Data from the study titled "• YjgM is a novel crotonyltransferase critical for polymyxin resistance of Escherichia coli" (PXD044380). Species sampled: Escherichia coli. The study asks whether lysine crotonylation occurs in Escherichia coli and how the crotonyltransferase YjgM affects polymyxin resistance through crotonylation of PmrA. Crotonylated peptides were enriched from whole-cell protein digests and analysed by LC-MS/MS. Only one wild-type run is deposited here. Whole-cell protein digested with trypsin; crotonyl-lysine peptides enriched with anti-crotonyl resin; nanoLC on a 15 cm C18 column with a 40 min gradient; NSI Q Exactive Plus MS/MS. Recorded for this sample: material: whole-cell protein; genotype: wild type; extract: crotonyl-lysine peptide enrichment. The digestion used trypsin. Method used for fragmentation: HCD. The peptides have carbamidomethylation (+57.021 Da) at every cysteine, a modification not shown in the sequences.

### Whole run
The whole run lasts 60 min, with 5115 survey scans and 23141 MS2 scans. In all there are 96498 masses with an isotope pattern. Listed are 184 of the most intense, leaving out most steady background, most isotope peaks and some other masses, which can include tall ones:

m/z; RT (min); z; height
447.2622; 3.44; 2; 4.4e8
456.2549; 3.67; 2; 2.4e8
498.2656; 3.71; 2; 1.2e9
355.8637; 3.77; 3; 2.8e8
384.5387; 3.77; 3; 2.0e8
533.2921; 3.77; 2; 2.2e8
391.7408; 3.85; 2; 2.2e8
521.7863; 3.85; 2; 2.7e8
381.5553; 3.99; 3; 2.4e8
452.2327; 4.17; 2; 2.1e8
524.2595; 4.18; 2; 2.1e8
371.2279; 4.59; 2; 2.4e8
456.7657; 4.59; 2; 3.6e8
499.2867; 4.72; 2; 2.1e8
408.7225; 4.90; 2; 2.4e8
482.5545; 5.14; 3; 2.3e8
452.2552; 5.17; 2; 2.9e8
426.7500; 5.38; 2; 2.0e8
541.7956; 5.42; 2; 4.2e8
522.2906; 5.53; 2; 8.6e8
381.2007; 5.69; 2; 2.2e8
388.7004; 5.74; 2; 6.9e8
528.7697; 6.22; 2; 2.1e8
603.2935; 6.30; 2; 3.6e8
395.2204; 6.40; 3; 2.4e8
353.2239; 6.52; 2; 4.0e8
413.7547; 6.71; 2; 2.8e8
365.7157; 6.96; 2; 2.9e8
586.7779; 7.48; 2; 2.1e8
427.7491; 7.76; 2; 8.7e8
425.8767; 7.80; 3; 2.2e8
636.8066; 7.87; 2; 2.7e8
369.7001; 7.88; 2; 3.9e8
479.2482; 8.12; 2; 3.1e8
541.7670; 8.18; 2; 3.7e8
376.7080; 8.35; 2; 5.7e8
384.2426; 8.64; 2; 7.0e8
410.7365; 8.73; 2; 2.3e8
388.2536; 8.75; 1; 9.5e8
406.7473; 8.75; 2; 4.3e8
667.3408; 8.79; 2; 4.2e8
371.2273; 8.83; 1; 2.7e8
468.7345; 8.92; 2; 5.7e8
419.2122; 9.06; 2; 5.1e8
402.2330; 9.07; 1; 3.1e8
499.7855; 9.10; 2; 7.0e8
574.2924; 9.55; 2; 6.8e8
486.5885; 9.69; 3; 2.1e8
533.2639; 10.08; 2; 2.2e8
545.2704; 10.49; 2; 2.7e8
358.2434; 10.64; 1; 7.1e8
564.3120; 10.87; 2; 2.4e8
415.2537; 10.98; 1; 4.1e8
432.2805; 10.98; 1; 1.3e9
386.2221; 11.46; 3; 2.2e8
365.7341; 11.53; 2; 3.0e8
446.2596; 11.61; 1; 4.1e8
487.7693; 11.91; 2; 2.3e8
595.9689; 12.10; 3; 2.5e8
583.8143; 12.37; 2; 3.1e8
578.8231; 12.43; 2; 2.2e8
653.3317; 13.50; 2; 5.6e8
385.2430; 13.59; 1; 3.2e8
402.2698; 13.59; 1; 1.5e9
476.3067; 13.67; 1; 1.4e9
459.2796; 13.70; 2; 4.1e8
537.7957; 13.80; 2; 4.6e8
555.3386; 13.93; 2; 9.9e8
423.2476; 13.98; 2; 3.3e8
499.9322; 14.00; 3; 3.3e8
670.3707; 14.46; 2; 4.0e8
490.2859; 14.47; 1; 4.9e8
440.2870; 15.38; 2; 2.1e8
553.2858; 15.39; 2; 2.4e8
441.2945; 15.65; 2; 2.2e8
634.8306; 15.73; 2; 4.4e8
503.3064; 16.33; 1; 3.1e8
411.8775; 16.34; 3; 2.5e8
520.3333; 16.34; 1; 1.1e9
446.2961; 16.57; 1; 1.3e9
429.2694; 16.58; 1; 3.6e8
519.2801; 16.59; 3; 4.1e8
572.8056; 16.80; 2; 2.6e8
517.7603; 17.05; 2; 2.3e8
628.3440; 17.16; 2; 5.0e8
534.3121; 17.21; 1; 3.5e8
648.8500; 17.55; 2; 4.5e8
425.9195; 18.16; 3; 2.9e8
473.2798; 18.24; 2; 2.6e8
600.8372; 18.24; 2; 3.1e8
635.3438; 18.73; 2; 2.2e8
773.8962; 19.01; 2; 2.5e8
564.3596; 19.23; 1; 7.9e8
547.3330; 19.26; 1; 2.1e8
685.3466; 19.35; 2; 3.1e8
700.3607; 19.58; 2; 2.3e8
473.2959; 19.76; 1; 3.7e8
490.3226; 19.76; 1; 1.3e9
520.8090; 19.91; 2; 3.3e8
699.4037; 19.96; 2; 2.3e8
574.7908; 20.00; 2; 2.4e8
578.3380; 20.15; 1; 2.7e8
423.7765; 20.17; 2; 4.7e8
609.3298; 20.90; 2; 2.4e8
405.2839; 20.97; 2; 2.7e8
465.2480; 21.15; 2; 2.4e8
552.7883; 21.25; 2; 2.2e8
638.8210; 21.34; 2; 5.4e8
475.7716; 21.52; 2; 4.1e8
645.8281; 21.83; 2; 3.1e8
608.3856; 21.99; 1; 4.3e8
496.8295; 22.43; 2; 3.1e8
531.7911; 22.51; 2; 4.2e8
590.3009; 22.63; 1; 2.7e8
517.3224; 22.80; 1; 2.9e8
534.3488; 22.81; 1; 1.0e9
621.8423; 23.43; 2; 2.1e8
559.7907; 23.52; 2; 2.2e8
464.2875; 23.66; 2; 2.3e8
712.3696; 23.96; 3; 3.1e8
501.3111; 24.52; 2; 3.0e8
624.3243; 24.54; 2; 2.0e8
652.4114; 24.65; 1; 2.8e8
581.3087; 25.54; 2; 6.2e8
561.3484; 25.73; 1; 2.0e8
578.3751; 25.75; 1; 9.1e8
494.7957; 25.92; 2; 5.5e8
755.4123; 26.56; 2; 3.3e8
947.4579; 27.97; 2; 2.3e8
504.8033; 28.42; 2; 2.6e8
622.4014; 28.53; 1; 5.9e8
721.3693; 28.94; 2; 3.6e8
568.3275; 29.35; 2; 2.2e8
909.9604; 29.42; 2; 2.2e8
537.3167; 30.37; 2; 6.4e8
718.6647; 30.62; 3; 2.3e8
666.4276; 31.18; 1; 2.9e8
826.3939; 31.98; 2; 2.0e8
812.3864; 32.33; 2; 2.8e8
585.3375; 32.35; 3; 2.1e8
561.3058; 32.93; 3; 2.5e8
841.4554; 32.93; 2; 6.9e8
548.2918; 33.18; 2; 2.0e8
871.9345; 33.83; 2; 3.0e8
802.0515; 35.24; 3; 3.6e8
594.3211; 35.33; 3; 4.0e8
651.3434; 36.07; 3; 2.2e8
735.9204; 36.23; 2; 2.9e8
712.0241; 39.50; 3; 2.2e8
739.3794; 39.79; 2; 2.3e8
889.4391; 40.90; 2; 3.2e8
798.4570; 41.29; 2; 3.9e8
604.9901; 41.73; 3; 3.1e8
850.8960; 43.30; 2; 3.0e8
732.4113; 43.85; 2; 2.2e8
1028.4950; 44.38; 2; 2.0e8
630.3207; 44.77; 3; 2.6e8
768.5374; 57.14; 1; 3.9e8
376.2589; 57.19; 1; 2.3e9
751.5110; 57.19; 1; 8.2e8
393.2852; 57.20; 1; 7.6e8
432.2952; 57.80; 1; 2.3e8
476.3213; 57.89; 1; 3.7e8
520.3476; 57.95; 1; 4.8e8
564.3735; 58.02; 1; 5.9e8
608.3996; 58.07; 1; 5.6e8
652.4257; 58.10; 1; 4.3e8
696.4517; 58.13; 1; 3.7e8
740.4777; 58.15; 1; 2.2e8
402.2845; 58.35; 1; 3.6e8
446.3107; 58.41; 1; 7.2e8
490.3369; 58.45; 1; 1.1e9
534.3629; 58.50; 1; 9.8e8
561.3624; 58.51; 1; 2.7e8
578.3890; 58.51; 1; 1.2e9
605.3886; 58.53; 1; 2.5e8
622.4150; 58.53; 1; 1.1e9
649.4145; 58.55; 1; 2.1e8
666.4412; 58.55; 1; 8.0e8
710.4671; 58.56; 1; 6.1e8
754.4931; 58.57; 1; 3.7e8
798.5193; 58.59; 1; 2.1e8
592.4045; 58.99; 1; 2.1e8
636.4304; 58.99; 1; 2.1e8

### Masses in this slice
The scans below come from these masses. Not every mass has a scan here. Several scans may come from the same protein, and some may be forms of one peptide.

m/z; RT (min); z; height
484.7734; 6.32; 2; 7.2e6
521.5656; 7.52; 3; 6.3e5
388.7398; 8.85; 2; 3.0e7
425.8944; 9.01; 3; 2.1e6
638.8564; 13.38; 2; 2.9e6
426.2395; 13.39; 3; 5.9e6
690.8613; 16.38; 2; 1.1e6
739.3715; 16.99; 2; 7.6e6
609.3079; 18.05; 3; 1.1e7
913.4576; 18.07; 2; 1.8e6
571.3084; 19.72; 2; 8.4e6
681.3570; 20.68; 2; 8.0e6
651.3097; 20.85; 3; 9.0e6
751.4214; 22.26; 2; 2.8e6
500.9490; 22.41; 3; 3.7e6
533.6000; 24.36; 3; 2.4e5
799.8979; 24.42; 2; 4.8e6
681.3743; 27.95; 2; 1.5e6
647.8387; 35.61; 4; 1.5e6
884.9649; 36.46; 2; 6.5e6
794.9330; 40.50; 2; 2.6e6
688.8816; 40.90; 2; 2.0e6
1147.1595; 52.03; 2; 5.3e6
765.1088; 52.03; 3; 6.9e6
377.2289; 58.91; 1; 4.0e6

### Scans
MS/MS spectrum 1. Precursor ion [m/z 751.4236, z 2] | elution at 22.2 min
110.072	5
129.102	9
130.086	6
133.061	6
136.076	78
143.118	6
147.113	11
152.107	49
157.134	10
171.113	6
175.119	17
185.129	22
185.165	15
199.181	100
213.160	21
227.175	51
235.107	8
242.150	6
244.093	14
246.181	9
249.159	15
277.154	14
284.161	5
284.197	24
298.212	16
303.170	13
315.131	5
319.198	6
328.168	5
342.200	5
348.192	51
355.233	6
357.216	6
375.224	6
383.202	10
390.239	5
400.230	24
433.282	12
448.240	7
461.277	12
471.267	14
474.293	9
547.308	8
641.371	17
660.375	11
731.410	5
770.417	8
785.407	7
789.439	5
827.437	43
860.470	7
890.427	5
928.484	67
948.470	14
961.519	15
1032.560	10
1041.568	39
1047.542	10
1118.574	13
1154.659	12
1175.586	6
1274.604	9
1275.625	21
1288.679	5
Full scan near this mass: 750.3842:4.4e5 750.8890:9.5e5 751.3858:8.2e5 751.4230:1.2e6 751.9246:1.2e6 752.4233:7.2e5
Sequence: VLAVAVYNHYK[Crotonyl]R isolated at M+1, probability 0.75; else something unlisted, probability 0.25
From: ATP-dependent Clp protease ATP-binding subunit ClpX (clpX, P0A6H3), if the peptide is right
Identified fragments:
y1	175.12
y5	785.41
y6	948.47
y7	1047.54
y8	1118.57
y10	1288.68
b2	213.16
b3	284.20
a2	185.17
imm H	110.07
imm Y	136.08

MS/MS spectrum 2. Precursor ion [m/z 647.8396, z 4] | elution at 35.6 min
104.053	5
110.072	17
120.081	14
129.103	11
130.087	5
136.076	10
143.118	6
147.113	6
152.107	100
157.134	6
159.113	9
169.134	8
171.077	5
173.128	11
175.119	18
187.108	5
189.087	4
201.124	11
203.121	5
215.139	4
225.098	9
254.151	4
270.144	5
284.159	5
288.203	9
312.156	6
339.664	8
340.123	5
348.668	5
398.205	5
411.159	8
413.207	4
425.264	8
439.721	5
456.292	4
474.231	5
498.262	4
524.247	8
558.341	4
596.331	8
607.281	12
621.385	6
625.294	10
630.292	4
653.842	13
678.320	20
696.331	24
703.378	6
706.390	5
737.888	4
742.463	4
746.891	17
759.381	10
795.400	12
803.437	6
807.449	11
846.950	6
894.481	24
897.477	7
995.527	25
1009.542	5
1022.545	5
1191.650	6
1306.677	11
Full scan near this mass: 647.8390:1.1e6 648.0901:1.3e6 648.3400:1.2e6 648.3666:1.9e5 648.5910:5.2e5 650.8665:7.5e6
Sequence: no peptide assigned

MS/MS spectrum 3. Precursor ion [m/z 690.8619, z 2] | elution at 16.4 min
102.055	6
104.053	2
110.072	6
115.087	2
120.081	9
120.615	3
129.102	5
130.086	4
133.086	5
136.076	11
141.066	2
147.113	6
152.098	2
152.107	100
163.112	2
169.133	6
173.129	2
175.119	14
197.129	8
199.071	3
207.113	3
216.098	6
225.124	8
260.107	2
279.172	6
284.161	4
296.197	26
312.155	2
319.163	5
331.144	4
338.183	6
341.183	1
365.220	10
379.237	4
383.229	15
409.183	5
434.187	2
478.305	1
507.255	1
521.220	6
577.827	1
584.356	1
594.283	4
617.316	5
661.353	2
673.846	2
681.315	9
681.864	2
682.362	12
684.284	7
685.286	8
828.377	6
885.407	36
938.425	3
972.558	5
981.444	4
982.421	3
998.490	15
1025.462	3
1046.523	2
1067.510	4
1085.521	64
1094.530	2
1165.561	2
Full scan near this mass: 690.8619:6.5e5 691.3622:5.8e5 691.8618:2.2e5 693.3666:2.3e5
Sequence: VK[Crotonyl]SIGFSSSSTGR, probability 0.99
From: Pyrimidine/purine nucleoside phosphorylase (ppnP, P0C039)
Identified fragments:
y1	175.12
y5	507.26
y6	594.28
y7	681.32
y9	885.41
y10	998.49
y11	1085.52
b2	296.20
b3	383.23
y11-H2O	1067.51
b2-NH3	279.17
b3-H2O	365.22
b4-H2O	478.31
int K[Crotonyl]S	284.16
imm F	120.08

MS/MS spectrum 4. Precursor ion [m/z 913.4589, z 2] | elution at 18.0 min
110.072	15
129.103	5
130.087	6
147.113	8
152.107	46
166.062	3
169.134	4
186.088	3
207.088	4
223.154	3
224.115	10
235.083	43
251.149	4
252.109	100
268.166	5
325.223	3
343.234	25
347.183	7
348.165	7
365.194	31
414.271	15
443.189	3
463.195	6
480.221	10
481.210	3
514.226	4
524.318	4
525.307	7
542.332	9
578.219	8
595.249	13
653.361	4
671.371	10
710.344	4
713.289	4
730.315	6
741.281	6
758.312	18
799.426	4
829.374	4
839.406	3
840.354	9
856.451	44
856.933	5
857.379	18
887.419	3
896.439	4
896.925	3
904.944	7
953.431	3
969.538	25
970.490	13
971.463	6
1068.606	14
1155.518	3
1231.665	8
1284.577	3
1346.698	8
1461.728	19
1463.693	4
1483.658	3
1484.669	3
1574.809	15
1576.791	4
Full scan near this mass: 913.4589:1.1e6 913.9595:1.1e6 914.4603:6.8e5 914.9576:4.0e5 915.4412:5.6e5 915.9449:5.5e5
Sequence: NHLDDYVIGQEQAK[Crotonyl]K, probability 0.99
From: ATP-dependent Clp protease ATP-binding subunit ClpX (clpX, P0A6H3)
Identified fragments:
y1	147.11
y2	343.23
y3	414.27
y4	542.33
y5	671.37
y6	799.43
y7	856.45
y8	969.54
y9	1068.61
y10	1231.67
y11	1346.70
y12	1461.73
y13	1574.81
b2	252.11
b3	365.19
b4	480.22
b5	595.25
b6	758.31
b7	857.38
b11	1284.58
y1-H2O	129.10
y1-NH3	130.09
y2-H2O	325.22
y4-H2O	524.32
y4-NH3	525.31
y5-H2O	653.36
b2-NH3	235.08
b3-H2O	347.18
b3-NH3	348.17
b4-NH3	463.20
b5-NH3	578.22
b6-NH3	741.28
b7-NH3	840.35
b8-NH3	953.43
a2	224.12
a6	730.32
p-NH3(2+)	904.94
int GQ	186.09
int HL-CO	223.15
int HL	251.15
int AK[Crotonyl]	268.17
int GQEQ	443.19
imm H	110.07

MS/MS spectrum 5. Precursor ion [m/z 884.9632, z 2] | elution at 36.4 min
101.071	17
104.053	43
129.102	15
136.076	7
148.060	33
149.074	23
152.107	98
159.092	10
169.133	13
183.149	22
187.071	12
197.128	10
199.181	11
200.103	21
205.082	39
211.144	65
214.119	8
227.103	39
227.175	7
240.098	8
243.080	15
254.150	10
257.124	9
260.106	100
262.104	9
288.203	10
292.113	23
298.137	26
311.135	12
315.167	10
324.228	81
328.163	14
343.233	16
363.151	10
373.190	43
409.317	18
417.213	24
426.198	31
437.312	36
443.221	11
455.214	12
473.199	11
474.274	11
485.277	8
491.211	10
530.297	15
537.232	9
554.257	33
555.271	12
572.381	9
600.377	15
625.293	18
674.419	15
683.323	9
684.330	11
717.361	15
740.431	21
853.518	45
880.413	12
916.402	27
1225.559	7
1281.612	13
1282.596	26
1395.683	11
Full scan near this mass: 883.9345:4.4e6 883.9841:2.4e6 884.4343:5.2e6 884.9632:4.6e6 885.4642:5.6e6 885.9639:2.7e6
Sequence: PLLIYGK[Crotonyl]PEAQQASGE, probability 0.90
From: ATP-dependent Clp protease ATP-binding subunit ClpX (clpX, P0A6H3)
Identified fragments:
y1	148.06
y2	205.08
y3	292.11
y4	363.15
y5	491.21
y9	916.40
b2	211.14
b3	324.23
b4	437.31
b5	600.38
b7	853.52
y2-H2O	187.07
y5-H2O	473.20
a2	183.15
a4	409.32
a5	572.38
int PEA	298.14
int AQQ	328.16
int YGK[Crotonyl]	417.21
int PEAQ	426.20
int IYGK[Crotonyl]	530.30
int PEAQQ	554.26
int PEAQQA	625.29
imm Q	101.07
imm Y	136.08

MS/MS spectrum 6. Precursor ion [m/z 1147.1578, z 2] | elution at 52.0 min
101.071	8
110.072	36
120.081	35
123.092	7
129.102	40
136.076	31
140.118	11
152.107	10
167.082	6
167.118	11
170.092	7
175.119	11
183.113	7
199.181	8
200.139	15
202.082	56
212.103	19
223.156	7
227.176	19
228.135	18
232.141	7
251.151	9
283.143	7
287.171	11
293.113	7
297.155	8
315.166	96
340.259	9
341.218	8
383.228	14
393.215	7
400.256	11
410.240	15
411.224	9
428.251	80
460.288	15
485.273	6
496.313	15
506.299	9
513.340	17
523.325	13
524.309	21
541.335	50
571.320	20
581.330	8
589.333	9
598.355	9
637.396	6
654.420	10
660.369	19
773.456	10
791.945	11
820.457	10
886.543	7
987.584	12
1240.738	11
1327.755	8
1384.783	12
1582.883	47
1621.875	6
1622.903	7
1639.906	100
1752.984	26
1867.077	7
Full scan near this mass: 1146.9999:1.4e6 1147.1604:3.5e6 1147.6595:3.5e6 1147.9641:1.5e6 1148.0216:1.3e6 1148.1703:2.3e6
Sequence: SNILLIGPTGSGK[Crotonyl]TLLAETLAR, probability 0.99
From: ATP-dependent Clp protease ATP-binding subunit ClpX (clpX, P0A6H3)
Identified fragments:
y1	175.12
y4	460.29
y5	589.33
y6	660.37
y7	773.46
y8	886.54
y9	987.58
y11	1240.74
y12	1327.76
y13	1384.78
y15	1582.88
y15(2+)	791.95
y16	1639.91
y16(2+)	820.46
y17	1752.98
b2	202.08
b3	315.17
b4	428.25
b5	541.34
b6	654.42
y5-H2O	571.32
b3-H2O	297.16
b4-H2O	410.24
b4-NH3	411.22
b5-H2O	523.33
b5-NH3	524.31
b6-NH3	637.40
a3	287.17
a4	400.26
a5	513.34
int IL-CO	199.18
int NI-CO	200.14
int IL	227.18
int NI	228.14
int ILL	340.26
int NIL	341.22

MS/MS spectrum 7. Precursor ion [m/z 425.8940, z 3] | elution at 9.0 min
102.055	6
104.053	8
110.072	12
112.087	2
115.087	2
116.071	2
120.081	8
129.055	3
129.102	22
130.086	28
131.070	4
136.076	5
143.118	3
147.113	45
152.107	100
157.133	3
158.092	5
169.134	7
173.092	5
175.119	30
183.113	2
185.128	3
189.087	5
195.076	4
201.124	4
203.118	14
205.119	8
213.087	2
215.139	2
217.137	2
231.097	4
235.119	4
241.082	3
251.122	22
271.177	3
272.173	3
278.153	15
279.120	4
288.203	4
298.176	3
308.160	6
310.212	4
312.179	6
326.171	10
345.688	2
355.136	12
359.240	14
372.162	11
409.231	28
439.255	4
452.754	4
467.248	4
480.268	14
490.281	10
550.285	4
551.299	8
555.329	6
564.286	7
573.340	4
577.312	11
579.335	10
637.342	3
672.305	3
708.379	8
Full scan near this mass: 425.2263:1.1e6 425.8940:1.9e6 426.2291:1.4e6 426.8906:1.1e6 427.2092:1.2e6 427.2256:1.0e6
Sequence: EEIK[Crotonyl]EVAPHR, probability 0.99
From: ATP-dependent Clp protease ATP-binding subunit ClpX (clpX, P0A6H3)
Identified fragments:
y1	175.12
y2	312.18
y3	409.23
y3(2+)	205.12
y4	480.27
y5	579.34
y6	708.38
y7(2+)	452.75
y1-NH3	158.09
y6-H2O(2+)	345.69
b2-H2O	241.08
b4-H2O	550.29
a1	102.06
a2	231.10
int EIK[Crotonyl]	439.26
imm H	110.07
imm R-NH3	112.09

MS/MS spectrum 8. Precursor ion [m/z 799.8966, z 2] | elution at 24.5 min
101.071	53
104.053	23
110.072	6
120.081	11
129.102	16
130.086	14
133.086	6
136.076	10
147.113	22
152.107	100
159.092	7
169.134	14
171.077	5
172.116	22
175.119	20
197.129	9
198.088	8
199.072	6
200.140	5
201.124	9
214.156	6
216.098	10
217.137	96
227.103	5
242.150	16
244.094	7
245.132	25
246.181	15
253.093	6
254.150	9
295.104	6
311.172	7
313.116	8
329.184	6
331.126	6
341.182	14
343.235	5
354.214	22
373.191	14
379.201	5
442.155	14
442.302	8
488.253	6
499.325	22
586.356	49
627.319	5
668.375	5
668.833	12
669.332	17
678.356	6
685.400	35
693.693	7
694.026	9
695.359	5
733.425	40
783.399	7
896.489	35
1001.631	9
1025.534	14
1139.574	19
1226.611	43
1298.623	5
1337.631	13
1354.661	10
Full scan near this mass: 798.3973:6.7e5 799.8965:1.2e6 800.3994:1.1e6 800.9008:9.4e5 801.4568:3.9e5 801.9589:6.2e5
Sequence: MLQSNEYFSGK[Crotonyl]VK, probability 0.99
From: Pyrimidine/purine nucleoside phosphorylase (ppnP, P0C039)
Identified fragments:
y1	147.11
y2	246.18
y3	442.30
y4	499.33
y5	586.36
y6	733.43
y7	896.49
y8	1025.53
y9	1139.57
y10	1226.61
y11	1354.66
b2	245.13
b3	373.19
y1-H2O	129.10
y1-NH3	130.09
y11-NH3	1337.63
y11-H2O(2+)	668.83
a2	217.14
int QS-H2O	198.09
int LQ-CO	214.16
int QS	216.10
int LQ	242.15
int NE	244.09
int GK[Crotonyl]	254.15
int LQS-H2O	311.17
int SNE-H2O	313.12
int LQS	329.18
int SNE	331.13
int SGK[Crotonyl]	341.18
int FSGK[Crotonyl]	488.25
imm Q	101.07
imm M	104.05
imm F	120.08
imm Y	136.08
y11-H2O(2+) iso1	669.33

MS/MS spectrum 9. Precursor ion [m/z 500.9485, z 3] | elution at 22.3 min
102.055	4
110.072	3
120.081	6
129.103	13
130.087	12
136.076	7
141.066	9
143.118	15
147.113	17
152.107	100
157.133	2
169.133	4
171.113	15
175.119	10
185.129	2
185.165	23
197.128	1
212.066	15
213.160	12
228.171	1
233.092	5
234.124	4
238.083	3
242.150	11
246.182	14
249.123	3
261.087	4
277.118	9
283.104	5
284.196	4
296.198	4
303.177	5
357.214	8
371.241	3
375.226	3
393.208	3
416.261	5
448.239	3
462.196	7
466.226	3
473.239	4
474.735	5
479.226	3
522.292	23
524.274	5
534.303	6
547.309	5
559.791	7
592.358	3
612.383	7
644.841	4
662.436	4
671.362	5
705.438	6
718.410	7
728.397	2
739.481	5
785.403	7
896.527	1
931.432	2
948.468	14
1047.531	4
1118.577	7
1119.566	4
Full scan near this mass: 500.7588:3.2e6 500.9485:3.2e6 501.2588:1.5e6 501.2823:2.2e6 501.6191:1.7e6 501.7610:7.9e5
Sequence: VLAVAVYNHYK[Crotonyl]R, probability 0.99
From: ATP-dependent Clp protease ATP-binding subunit ClpX (clpX, P0A6H3)
Identified fragments:
y1	175.12
y2	371.24
y3	534.30
y4	671.36
y5	785.40
y5(2+)	393.21
y6	948.47
y6(2+)	474.74
y7	1047.53
y7(2+)	524.27
y8	1118.58
y8(2+)	559.79
y10(2+)	644.84
b2	213.16
b3	284.20
y6-NH3	931.43
y6-NH3(2+)	466.23
a2	185.17
int AVA	242.15
imm H	110.07
imm Y	136.08

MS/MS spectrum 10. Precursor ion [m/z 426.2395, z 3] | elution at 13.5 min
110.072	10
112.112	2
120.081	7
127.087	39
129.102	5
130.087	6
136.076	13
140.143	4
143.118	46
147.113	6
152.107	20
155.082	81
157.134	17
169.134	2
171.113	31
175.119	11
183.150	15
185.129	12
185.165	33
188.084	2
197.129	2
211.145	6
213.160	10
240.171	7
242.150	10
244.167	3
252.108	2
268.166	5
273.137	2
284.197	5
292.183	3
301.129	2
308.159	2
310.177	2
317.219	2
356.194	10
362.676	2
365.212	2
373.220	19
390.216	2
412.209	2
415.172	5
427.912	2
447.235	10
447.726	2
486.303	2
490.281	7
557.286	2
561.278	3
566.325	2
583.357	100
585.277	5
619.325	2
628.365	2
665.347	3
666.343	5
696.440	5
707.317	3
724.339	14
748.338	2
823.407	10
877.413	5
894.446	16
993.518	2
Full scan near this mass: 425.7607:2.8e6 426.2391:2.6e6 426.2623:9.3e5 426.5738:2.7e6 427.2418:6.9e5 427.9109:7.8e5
Against scan 9, this peptide measures about 224.13 Da lighter. Recurring here: scan 9's b2 and b3. Moved by the same mass: that scan's y2 to 147.11 (y1 here), y3 to 310.18 (y2 here), y4 to 447.24 (y3 here), y5 to 561.28 (y4 here), y6 to 724.34 (y5 here).
Sequence: VLAVAVYNHYK, probability 0.99
From: ATP-dependent Clp protease ATP-binding subunit ClpX (clpX, P0A6H3)
Identified fragments:
y1	147.11
y2	310.18
y3	447.24
y4	561.28
y5	724.34
y5(2+)	362.68
y6	823.41
y6(2+)	412.21
y7	894.45
y7(2+)	447.73
y8	993.52
b2	213.16
b3	284.20
y1-H2O	129.10
y1-NH3	130.09
y5-NH3	707.32
y7-NH3	877.41
b10-NH3(2+)	557.29
a2	185.17
int AVA	242.15
int YNH	415.17
imm H	110.07
imm Y	136.08

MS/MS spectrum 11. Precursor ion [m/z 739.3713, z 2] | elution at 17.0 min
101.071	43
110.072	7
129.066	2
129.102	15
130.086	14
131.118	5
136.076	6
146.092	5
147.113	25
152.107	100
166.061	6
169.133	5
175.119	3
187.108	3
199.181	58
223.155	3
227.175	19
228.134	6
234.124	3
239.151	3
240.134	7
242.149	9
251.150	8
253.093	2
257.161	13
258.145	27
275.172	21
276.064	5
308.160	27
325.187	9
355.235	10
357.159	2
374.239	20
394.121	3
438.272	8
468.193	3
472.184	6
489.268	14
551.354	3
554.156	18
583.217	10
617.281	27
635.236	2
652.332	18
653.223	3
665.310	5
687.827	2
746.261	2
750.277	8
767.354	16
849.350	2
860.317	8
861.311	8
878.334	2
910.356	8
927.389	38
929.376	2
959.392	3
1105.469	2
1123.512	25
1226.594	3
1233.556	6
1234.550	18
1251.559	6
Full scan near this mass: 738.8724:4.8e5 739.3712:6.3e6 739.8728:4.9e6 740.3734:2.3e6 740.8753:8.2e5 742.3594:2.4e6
Sequence: LLQK[Crotonyl]CDYDVQK, probability 0.99
From: ATP-dependent Clp protease ATP-binding subunit ClpX (clpX, P0A6H3)
Identified fragments:
y1	147.11
y2	275.17
y3	374.24
y4	489.27
y5	652.33
y6	767.35
y7	927.39
y8	1123.51
y9	1251.56
b2	227.18
b3	355.24
b4	551.35
y1-H2O	129.10
y1-NH3	130.09
y2-H2O	257.16
y2-NH3	258.15
y7-NH3	910.36
y9-H2O	1233.56
y9-NH3	1234.55
y9-H2O(2+)	617.28
a2	199.18
int VQ	228.13
int LQ	242.15
int CD	276.06
int QK[Crotonyl]	325.19
int K[Crotonyl]C	357.16
int LQK[Crotonyl]	438.27
int K[Crotonyl]CD	472.18
int CDYD	554.16
imm Q	101.07
imm Y	136.08

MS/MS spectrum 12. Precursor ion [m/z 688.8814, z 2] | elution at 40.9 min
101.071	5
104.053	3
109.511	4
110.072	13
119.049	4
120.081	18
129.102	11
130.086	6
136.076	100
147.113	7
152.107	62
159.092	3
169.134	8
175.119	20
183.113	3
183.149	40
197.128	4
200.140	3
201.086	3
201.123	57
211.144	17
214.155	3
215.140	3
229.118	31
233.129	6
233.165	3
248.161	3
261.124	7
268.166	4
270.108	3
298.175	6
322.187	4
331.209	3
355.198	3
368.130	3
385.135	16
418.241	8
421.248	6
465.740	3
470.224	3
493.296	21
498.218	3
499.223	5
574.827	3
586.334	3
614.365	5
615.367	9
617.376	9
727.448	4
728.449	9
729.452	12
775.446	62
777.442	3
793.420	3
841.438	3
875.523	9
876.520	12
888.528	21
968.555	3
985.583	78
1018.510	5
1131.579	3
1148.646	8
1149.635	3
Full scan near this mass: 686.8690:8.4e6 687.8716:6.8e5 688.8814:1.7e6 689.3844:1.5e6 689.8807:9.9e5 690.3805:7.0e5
Sequence: DIYPISAK[Crotonyl]VFR, probability 0.99
From: LPS-assembly lipoprotein LptE (lptE, P0ADC1)
Identified fragments:
y1	175.12
y2	322.19
y4	617.38
y6	775.45
y7	888.53
y8	985.58
y8(2+)	493.30
y9	1148.65
y9(2+)	574.83
b2	229.12
y8-NH3	968.56
a2	201.12
int PI-CO	183.15
int PI	211.14
int YP-CO	233.13
int YP	261.12
int AK[Crotonyl]	268.17
int PIS	298.18
int SAK[Crotonyl]	355.20
imm F	120.08
imm Y	136.08

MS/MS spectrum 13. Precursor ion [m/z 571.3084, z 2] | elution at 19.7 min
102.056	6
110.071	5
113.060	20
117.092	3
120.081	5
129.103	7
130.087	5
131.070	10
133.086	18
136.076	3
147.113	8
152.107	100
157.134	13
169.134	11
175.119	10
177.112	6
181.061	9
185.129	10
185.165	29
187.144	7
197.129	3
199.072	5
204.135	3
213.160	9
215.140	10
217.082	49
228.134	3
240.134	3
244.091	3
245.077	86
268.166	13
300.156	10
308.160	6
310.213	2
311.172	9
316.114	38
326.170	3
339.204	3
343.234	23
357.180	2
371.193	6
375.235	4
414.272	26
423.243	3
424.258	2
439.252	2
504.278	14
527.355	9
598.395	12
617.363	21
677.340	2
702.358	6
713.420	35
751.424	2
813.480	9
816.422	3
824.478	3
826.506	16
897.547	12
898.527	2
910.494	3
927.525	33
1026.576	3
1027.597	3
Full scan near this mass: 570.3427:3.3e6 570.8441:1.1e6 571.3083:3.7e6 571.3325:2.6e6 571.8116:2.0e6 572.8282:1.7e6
Sequence: DEALDAIAK[Crotonyl]K, probability 0.99
From: ATP-dependent Clp protease ATP-binding subunit ClpX (clpX, P0A6H3)
Identified fragments:
y1	147.11
y2	343.23
y3	414.27
y4	527.36
y5	598.40
y6	713.42
y7	826.51
y8	897.55
y9	1026.58
b2	245.08
b3	316.11
y1-H2O	129.10
y1-NH3	130.09
a2	217.08
int AL-CO	157.13
int AL	185.13
int AK[Crotonyl]	268.17
int ALD	300.16
int ALDA	371.19
imm E	102.06

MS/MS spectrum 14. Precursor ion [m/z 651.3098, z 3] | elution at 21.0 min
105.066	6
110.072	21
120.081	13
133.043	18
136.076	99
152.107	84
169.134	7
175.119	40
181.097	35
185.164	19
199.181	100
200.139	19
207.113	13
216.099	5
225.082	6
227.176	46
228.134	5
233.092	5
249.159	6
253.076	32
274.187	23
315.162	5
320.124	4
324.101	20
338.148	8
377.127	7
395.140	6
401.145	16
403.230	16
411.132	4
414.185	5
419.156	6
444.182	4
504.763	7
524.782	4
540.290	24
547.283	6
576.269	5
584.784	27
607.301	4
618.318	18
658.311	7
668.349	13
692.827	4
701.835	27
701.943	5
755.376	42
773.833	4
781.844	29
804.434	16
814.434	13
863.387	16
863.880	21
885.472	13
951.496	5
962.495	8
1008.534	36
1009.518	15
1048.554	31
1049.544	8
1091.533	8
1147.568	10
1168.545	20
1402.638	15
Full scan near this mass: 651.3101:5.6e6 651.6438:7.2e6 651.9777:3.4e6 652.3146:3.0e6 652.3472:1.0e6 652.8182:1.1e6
Sequence: LLYCSFCGK[Crotonyl]SQHEVR, probability 0.99
From: ATP-dependent Clp protease ATP-binding subunit ClpX (clpX, P0A6H3)
Identified fragments:
y1	175.12
y2	274.19
y3	403.23
y4	540.29
y5	668.35
y6	755.38
y7	951.50
y8	1008.53
y8(2+)	504.76
y9	1168.55
y9(2+)	584.78
y10(2+)	658.31
y11	1402.64
y11(2+)	701.84
y12(2+)	781.84
y13(2+)	863.39
b2	227.18
y9-NH3(2+)	576.27
y11-H2O(2+)	692.83
a2	199.18
int SQ	216.10
int YC	324.10
int CSF-H2O	377.13
int CSF	395.14
int YCS	411.13
imm H	110.07
imm F	120.08
imm C(cam)	133.04
imm Y	136.08

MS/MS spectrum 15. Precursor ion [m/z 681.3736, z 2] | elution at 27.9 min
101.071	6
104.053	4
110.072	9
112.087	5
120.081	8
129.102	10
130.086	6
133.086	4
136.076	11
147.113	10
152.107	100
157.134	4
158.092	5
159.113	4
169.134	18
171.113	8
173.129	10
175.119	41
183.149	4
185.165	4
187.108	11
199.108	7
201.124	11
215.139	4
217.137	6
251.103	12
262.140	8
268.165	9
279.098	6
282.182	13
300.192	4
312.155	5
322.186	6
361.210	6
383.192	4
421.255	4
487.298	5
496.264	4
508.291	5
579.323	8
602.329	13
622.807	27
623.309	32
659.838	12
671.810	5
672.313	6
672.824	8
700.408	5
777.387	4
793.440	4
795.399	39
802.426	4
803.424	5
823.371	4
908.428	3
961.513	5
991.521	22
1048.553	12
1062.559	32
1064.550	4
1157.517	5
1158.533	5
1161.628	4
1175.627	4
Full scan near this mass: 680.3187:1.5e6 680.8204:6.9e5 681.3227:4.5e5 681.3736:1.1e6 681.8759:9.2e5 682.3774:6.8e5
Sequence: VSIAK[Crotonyl]DTASVFR, probability 0.99
From: LPS-assembly lipoprotein LptE (lptE, P0ADC1)
Identified fragments:
y1	175.12
y2	322.19
y3	421.26
y4	508.29
y5	579.32
y7	795.40
y8	991.52
y8(2+)	496.26
y9	1062.56
b2	187.11
b3	300.19
y1-NH3	158.09
y7-H2O	777.39
b3-H2O	282.18
a2	159.11
int AK[Crotonyl]D	383.19
imm R-NH3	112.09
imm F	120.08

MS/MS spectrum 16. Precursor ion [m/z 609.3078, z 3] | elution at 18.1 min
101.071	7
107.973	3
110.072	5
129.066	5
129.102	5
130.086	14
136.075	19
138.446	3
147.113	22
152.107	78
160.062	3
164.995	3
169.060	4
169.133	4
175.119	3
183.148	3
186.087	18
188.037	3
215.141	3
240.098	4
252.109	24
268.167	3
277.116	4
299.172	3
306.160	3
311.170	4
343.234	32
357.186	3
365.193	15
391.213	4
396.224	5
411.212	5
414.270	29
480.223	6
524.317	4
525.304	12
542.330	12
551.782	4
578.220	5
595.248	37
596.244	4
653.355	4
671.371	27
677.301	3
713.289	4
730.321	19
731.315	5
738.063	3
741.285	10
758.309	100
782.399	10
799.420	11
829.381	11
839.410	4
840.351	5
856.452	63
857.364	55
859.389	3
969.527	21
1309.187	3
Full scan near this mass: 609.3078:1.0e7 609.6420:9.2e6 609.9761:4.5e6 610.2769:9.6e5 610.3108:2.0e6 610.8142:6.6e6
The same neutral mass as scan 4, at another charge and at about the same time. Recurring here: that scan's b6, y1, y2, y3, y4, y5, y7 and y8.
Sequence: NHLDDYVIGQEQAK[Crotonyl]K, probability 0.99
From: ATP-dependent Clp protease ATP-binding subunit ClpX (clpX, P0A6H3)
Identified fragments:
y1	147.11
y2	343.23
y3	414.27
y4	542.33
y5	671.37
y7	856.45
y8	969.53
b2	252.11
b3	365.19
b4	480.22
b5	595.25
b6	758.31
y1-H2O	129.10
y1-NH3	130.09
y4-H2O	524.32
y4-NH3	525.30
y5-H2O	653.36
y6-NH3	782.40
y6-H2O(2+)	391.21
b5-NH3	578.22
b6-NH3	741.29
b7-NH3	840.35
int GQ	186.09
int AK[Crotonyl]	268.17
int IGQ	299.17
int QAK[Crotonyl]	396.22
imm Q	101.07
imm H	110.07
imm Y	136.08

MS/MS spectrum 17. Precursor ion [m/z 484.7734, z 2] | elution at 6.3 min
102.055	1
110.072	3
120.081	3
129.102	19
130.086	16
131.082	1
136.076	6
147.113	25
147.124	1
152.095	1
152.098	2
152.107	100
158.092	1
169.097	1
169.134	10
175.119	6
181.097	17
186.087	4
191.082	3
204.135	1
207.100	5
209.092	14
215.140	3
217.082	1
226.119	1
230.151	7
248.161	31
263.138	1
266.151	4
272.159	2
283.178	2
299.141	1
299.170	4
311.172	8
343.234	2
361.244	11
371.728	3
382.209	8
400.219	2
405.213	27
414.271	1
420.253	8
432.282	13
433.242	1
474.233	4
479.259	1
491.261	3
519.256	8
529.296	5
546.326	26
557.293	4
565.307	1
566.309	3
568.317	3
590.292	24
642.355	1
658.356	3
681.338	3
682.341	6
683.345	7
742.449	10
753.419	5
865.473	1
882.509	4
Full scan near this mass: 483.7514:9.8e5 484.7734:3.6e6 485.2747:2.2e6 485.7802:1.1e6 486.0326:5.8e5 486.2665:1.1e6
Sequence: EPK[Crotonyl]NALTK, probability 0.99
From: ATP-dependent Clp protease ATP-binding subunit ClpX (clpX, P0A6H3)
Identified fragments:
y1	147.11
y2	248.16
y3	361.24
y4	432.28
y5	546.33
y6	742.45
y6(2+)	371.73
y7(2+)	420.25
y1-H2O	129.10
y1-NH3	130.09
y2-H2O	230.15
y3-H2O	343.23
y4-H2O	414.27
y5-NH3	529.30
b2-H2O	209.09
b3-H2O	405.21
b4-H2O	519.26
b5-H2O	590.29
a1	102.06
int NA-CO	158.09
int NA	186.09
int LT	215.14
int K[Crotonyl]N-CO	283.18
int NAL	299.17
int K[Crotonyl]N	311.17
int K[Crotonyl]NA	382.21
int NALT	400.22
int PK[Crotonyl]NA	479.26

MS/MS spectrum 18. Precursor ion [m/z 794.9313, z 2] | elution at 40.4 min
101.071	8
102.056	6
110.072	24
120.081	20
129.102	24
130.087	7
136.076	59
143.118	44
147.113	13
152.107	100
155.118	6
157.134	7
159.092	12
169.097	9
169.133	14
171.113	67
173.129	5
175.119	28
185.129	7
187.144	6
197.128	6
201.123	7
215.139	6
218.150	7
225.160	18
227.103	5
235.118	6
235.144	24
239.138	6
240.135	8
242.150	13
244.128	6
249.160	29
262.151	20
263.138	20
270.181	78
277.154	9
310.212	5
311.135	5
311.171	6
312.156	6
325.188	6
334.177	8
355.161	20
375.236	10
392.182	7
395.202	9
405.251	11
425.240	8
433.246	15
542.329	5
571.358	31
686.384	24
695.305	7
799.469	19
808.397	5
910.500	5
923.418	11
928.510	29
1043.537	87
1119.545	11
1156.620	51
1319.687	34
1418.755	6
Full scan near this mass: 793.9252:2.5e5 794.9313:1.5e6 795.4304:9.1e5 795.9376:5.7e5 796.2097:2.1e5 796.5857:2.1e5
Sequence: GIVYIDEIDK[Crotonyl]ISR, probability 0.99
From: ATP-dependent Clp protease ATP-binding subunit ClpX (clpX, P0A6H3)
Identified fragments:
y1	175.12
y2	262.15
y3	375.24
y4	571.36
y5	686.38
y6	799.47
y7	928.51
y8	1043.54
y9	1156.62
y10	1319.69
y11	1418.76
b2	171.11
b3	270.18
b4	433.25
y7-H2O	910.50
a2	143.12
a4	405.25
int IS-CO	173.13
int IS	201.12
int VY-CO	235.14
int YI-CO	249.16
int VY	263.14
int YI	277.15
int K[Crotonyl]I	310.21
int DK[Crotonyl]	312.16
int YID	392.18
int IDK[Crotonyl]	425.24
imm E	102.06
imm Y	136.08

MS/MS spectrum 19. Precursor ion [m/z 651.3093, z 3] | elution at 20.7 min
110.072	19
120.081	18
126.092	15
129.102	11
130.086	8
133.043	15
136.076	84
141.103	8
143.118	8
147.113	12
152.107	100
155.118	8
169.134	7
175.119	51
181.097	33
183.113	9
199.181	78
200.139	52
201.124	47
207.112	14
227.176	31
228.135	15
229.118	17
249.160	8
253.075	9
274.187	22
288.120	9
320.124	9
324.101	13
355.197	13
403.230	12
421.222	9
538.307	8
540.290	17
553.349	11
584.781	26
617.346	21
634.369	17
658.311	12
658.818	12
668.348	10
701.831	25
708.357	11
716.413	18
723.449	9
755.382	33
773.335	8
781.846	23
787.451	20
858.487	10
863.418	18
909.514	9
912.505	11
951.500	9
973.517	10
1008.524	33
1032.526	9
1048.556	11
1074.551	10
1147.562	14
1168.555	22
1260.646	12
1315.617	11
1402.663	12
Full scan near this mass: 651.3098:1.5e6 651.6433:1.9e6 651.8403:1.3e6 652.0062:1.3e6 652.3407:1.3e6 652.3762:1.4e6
The same precursor as scan 14 and at about the same time. The peaks in common include scan 14's y7, y8, y9, y9(2+), y10(2+), y11, y11(2+) and y12(2+).
Sequence: LLYCSFCGK[Crotonyl]SQHEVR, probability 0.99
From: ATP-dependent Clp protease ATP-binding subunit ClpX (clpX, P0A6H3)
Identified fragments:
y1	175.12
y2	274.19
y3	403.23
y4	540.29
y5	668.35
y6	755.38
y7	951.50
y8	1008.52
y9	1168.56
y9(2+)	584.78
y10	1315.62
y10(2+)	658.31
y11	1402.66
y11(2+)	701.83
y12(2+)	781.85
b2	227.18
y12-NH3(2+)	773.34
a2	199.18
int EV-CO	201.12
int EV	229.12
int YC	324.10
imm H	110.07
imm F	120.08
imm C(cam)	133.04
imm Y	136.08
y10(2+) iso1	658.82

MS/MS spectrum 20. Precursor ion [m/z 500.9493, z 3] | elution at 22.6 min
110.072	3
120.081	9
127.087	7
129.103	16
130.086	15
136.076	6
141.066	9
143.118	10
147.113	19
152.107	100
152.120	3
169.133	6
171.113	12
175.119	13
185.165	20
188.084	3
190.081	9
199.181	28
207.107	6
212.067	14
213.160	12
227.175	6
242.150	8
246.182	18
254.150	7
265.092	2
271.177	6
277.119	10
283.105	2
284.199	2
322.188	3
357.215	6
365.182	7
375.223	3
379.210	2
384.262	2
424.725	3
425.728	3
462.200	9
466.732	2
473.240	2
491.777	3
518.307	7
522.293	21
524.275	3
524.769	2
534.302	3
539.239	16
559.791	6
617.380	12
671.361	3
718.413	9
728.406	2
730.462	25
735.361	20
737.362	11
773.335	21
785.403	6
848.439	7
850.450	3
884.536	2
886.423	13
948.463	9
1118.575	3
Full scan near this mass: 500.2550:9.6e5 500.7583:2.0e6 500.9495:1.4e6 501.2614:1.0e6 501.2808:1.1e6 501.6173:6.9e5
Same precursor as scan 9 and at about the same time. Recurring here: that scan's y1, y3, y4, y5, y6, y7(2+), y8 and y8(2+).
Sequence: VLAVAVYNHYK[Crotonyl]R, probability 0.90
From: ATP-dependent Clp protease ATP-binding subunit ClpX (clpX, P0A6H3)
Identified fragments:
y1	175.12
y3	534.30
y4	671.36
y5	785.40
y6	948.46
y7(2+)	524.28
y8	1118.58
y8(2+)	559.79
b2	213.16
b3	284.20
a2	185.17
imm H	110.07
imm Y	136.08

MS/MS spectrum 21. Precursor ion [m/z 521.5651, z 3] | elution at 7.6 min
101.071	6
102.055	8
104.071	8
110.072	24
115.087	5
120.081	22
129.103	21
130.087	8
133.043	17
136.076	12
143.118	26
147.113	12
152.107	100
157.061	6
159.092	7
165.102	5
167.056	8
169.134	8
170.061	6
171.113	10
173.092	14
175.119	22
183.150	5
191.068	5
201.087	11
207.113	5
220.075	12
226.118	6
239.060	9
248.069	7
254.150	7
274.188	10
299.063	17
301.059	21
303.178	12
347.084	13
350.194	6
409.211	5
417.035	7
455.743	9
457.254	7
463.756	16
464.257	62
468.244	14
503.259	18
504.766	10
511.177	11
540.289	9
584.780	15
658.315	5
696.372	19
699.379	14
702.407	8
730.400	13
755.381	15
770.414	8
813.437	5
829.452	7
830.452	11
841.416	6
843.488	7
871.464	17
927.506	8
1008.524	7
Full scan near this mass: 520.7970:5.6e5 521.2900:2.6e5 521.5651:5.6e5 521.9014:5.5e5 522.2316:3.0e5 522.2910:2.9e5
Relative to scan 19, the neutral mass is about 389.23 Da lighter. Shared peaks include that scan's y1, y2, y4, y6, y8, y9(2+) and y10(2+).
Sequence: CSFCGK[Crotonyl]SQHEVR, probability 0.75; else something unlisted, probability 0.25
From: ATP-dependent Clp protease ATP-binding subunit ClpX (clpX, P0A6H3), if the peptide is right
Identified fragments:
y1	175.12
y2	274.19
y4	540.29
y6	755.38
y8	1008.52
y8(2+)	504.77
y9(2+)	584.78
y10(2+)	658.32
b2	248.07
a1	133.04
a2	220.08
imm Q	101.07
imm E	102.06
imm H	110.07
imm F	120.08

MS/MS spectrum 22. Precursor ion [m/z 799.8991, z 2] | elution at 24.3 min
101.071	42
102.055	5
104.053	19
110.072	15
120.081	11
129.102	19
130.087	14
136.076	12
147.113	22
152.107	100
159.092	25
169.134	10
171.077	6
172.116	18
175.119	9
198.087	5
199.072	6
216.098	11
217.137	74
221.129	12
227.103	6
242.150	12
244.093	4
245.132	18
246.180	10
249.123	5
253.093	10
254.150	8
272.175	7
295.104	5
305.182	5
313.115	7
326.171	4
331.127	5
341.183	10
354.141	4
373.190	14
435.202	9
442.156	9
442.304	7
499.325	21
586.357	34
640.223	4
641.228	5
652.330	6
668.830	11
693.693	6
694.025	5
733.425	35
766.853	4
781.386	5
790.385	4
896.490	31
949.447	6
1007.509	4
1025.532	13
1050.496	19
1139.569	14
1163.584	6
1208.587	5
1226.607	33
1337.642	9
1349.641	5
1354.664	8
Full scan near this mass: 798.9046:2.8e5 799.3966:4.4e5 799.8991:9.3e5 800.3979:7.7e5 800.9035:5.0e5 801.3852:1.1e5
Same precursor as scan 8 and at about the same time. Recurring here: that scan's y4, y5, y6, y7, y8, y9, y10 and y11.
Sequence: MLQSNEYFSGK[Crotonyl]VK, probability 0.99
From: Pyrimidine/purine nucleoside phosphorylase (ppnP, P0C039)
Identified fragments:
y1	147.11
y2	246.18
y3	442.30
y4	499.33
y5	586.36
y6	733.43
y7	896.49
y8	1025.53
y9	1139.57
y10	1226.61
y11	1354.66
b2	245.13
b3	373.19
y1-H2O	129.10
y1-NH3	130.09
y10-H2O	1208.59
y11-NH3	1337.64
y11-H2O(2+)	668.83
a2	217.14
int QS-H2O	198.09
int QS	216.10
int LQ	242.15
int NE	244.09
int GK[Crotonyl]	254.15
int SNE-H2O	313.12
int SNE	331.13
int SGK[Crotonyl]	341.18
imm Q	101.07
imm E	102.06
imm M	104.05
imm F	120.08
imm Y	136.08

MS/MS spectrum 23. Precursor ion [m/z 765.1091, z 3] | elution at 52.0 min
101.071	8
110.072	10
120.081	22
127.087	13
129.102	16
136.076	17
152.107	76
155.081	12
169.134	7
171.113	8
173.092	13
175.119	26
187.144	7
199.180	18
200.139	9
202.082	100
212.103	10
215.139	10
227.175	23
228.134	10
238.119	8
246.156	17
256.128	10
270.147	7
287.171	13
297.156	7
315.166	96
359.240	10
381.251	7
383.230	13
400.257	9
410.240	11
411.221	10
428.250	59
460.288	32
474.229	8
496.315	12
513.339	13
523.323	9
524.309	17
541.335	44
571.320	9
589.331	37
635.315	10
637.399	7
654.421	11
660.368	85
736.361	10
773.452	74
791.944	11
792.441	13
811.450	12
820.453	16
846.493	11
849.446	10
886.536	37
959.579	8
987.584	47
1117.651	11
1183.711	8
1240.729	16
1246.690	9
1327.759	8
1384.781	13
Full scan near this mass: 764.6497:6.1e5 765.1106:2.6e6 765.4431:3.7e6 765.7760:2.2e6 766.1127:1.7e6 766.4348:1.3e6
Same neutral mass as scan 6, in a different charge state and at about the same time. Recurring here: that scan's y7, y8, y9, y11, y12, y13, y15(2+) and y16(2+).
Sequence: SNILLIGPTGSGK[Crotonyl]TLLAETLAR, probability 0.99
From: ATP-dependent Clp protease ATP-binding subunit ClpX (clpX, P0A6H3)
Identified fragments:
y1	175.12
y2	246.16
y3	359.24
y4	460.29
y5	589.33
y6	660.37
y7	773.45
y8	886.54
y9	987.58
y10	1183.71
y11	1240.73
y12	1327.76
y13	1384.78
y15(2+)	791.94
y16(2+)	820.45
b2	202.08
b3	315.17
b4	428.25
b5	541.34
b6	654.42
y5-H2O	571.32
y16-H2O(2+)	811.45
b3-H2O	297.16
b4-H2O	410.24
b4-NH3	411.22
b5-H2O	523.32
b5-NH3	524.31
a3	287.17
a4	400.26
a5	513.34
int GP-CO	127.09
int GP	155.08
int IG	171.11
int TL-CO	187.14
int IL-CO	199.18
int NI-CO	200.14
int TL	215.14
int IL	227.18
int NI	228.13
int GPT-H2O	238.12
int GPT	256.13
int LIGP	381.25
y15(2+) iso1	792.44

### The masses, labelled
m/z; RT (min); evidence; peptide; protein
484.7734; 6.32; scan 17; EPK[Crotonyl]NALTK; clpX
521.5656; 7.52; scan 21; CSFCGK[Crotonyl]SQHEVR (uncertain); clpX, if the peptide is right
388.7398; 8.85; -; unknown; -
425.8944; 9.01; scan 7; EEIK[Crotonyl]EVAPHR; clpX
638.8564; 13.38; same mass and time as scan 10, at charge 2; VLAVAVYNHYK; clpX
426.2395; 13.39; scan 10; VLAVAVYNHYK; clpX
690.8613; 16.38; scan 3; VK[Crotonyl]SIGFSSSSTGR; ppnP
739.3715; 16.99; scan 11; LLQK[Crotonyl]CDYDVQK; clpX
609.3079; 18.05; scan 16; NHLDDYVIGQEQAK[Crotonyl]K; clpX
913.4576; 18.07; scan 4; NHLDDYVIGQEQAK[Crotonyl]K; clpX
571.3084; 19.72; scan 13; DEALDAIAK[Crotonyl]K; clpX
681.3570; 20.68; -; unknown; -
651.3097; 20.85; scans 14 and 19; LLYCSFCGK[Crotonyl]SQHEVR; clpX
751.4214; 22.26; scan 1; VLAVAVYNHYK[Crotonyl]R isolated at M+1 (uncertain); clpX, if the peptide is right
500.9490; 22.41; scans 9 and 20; VLAVAVYNHYK[Crotonyl]R; clpX
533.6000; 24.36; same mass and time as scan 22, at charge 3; MLQSNEYFSGK[Crotonyl]VK; ppnP
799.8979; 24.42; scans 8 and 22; MLQSNEYFSGK[Crotonyl]VK; ppnP
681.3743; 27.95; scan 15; VSIAK[Crotonyl]DTASVFR; lptE
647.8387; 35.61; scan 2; unknown; -
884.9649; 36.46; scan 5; PLLIYGK[Crotonyl]PEAQQASGE; clpX
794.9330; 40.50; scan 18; GIVYIDEIDK[Crotonyl]ISR; clpX
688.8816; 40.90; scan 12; DIYPISAK[Crotonyl]VFR; lptE
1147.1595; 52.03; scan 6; SNILLIGPTGSGK[Crotonyl]TLLAETLAR; clpX
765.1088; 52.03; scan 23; SNILLIGPTGSGK[Crotonyl]TLLAETLAR; clpX
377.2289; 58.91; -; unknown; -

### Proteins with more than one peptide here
- Scans 3, 8 and 22: 2 peptides of Pyrimidine/purine nucleoside phosphorylase (ppnP, P0C039). These scans cover residues 1-24 of its 94 residues.
- Scans 4, 5, 6, 7, 9, 10, 11, 13, 14, 16, 17, 18, 19, 20 and 23: 11 peptides of ATP-dependent Clp protease ATP-binding subunit ClpX (clpX, P0A6H3). These scans cover residues 12-26, 50-59, 72-98, 113-134, 165-175, 179-191, 328-335, 352-361 and 409-424 of its 424 residues. Scans 1 and 21 may belong here too.
- Scans 12 and 15: 2 peptides of LPS-assembly lipoprotein LptE (lptE, P0ADC1). These scans cover residues 80-91 and 114-124 of its 193 residues.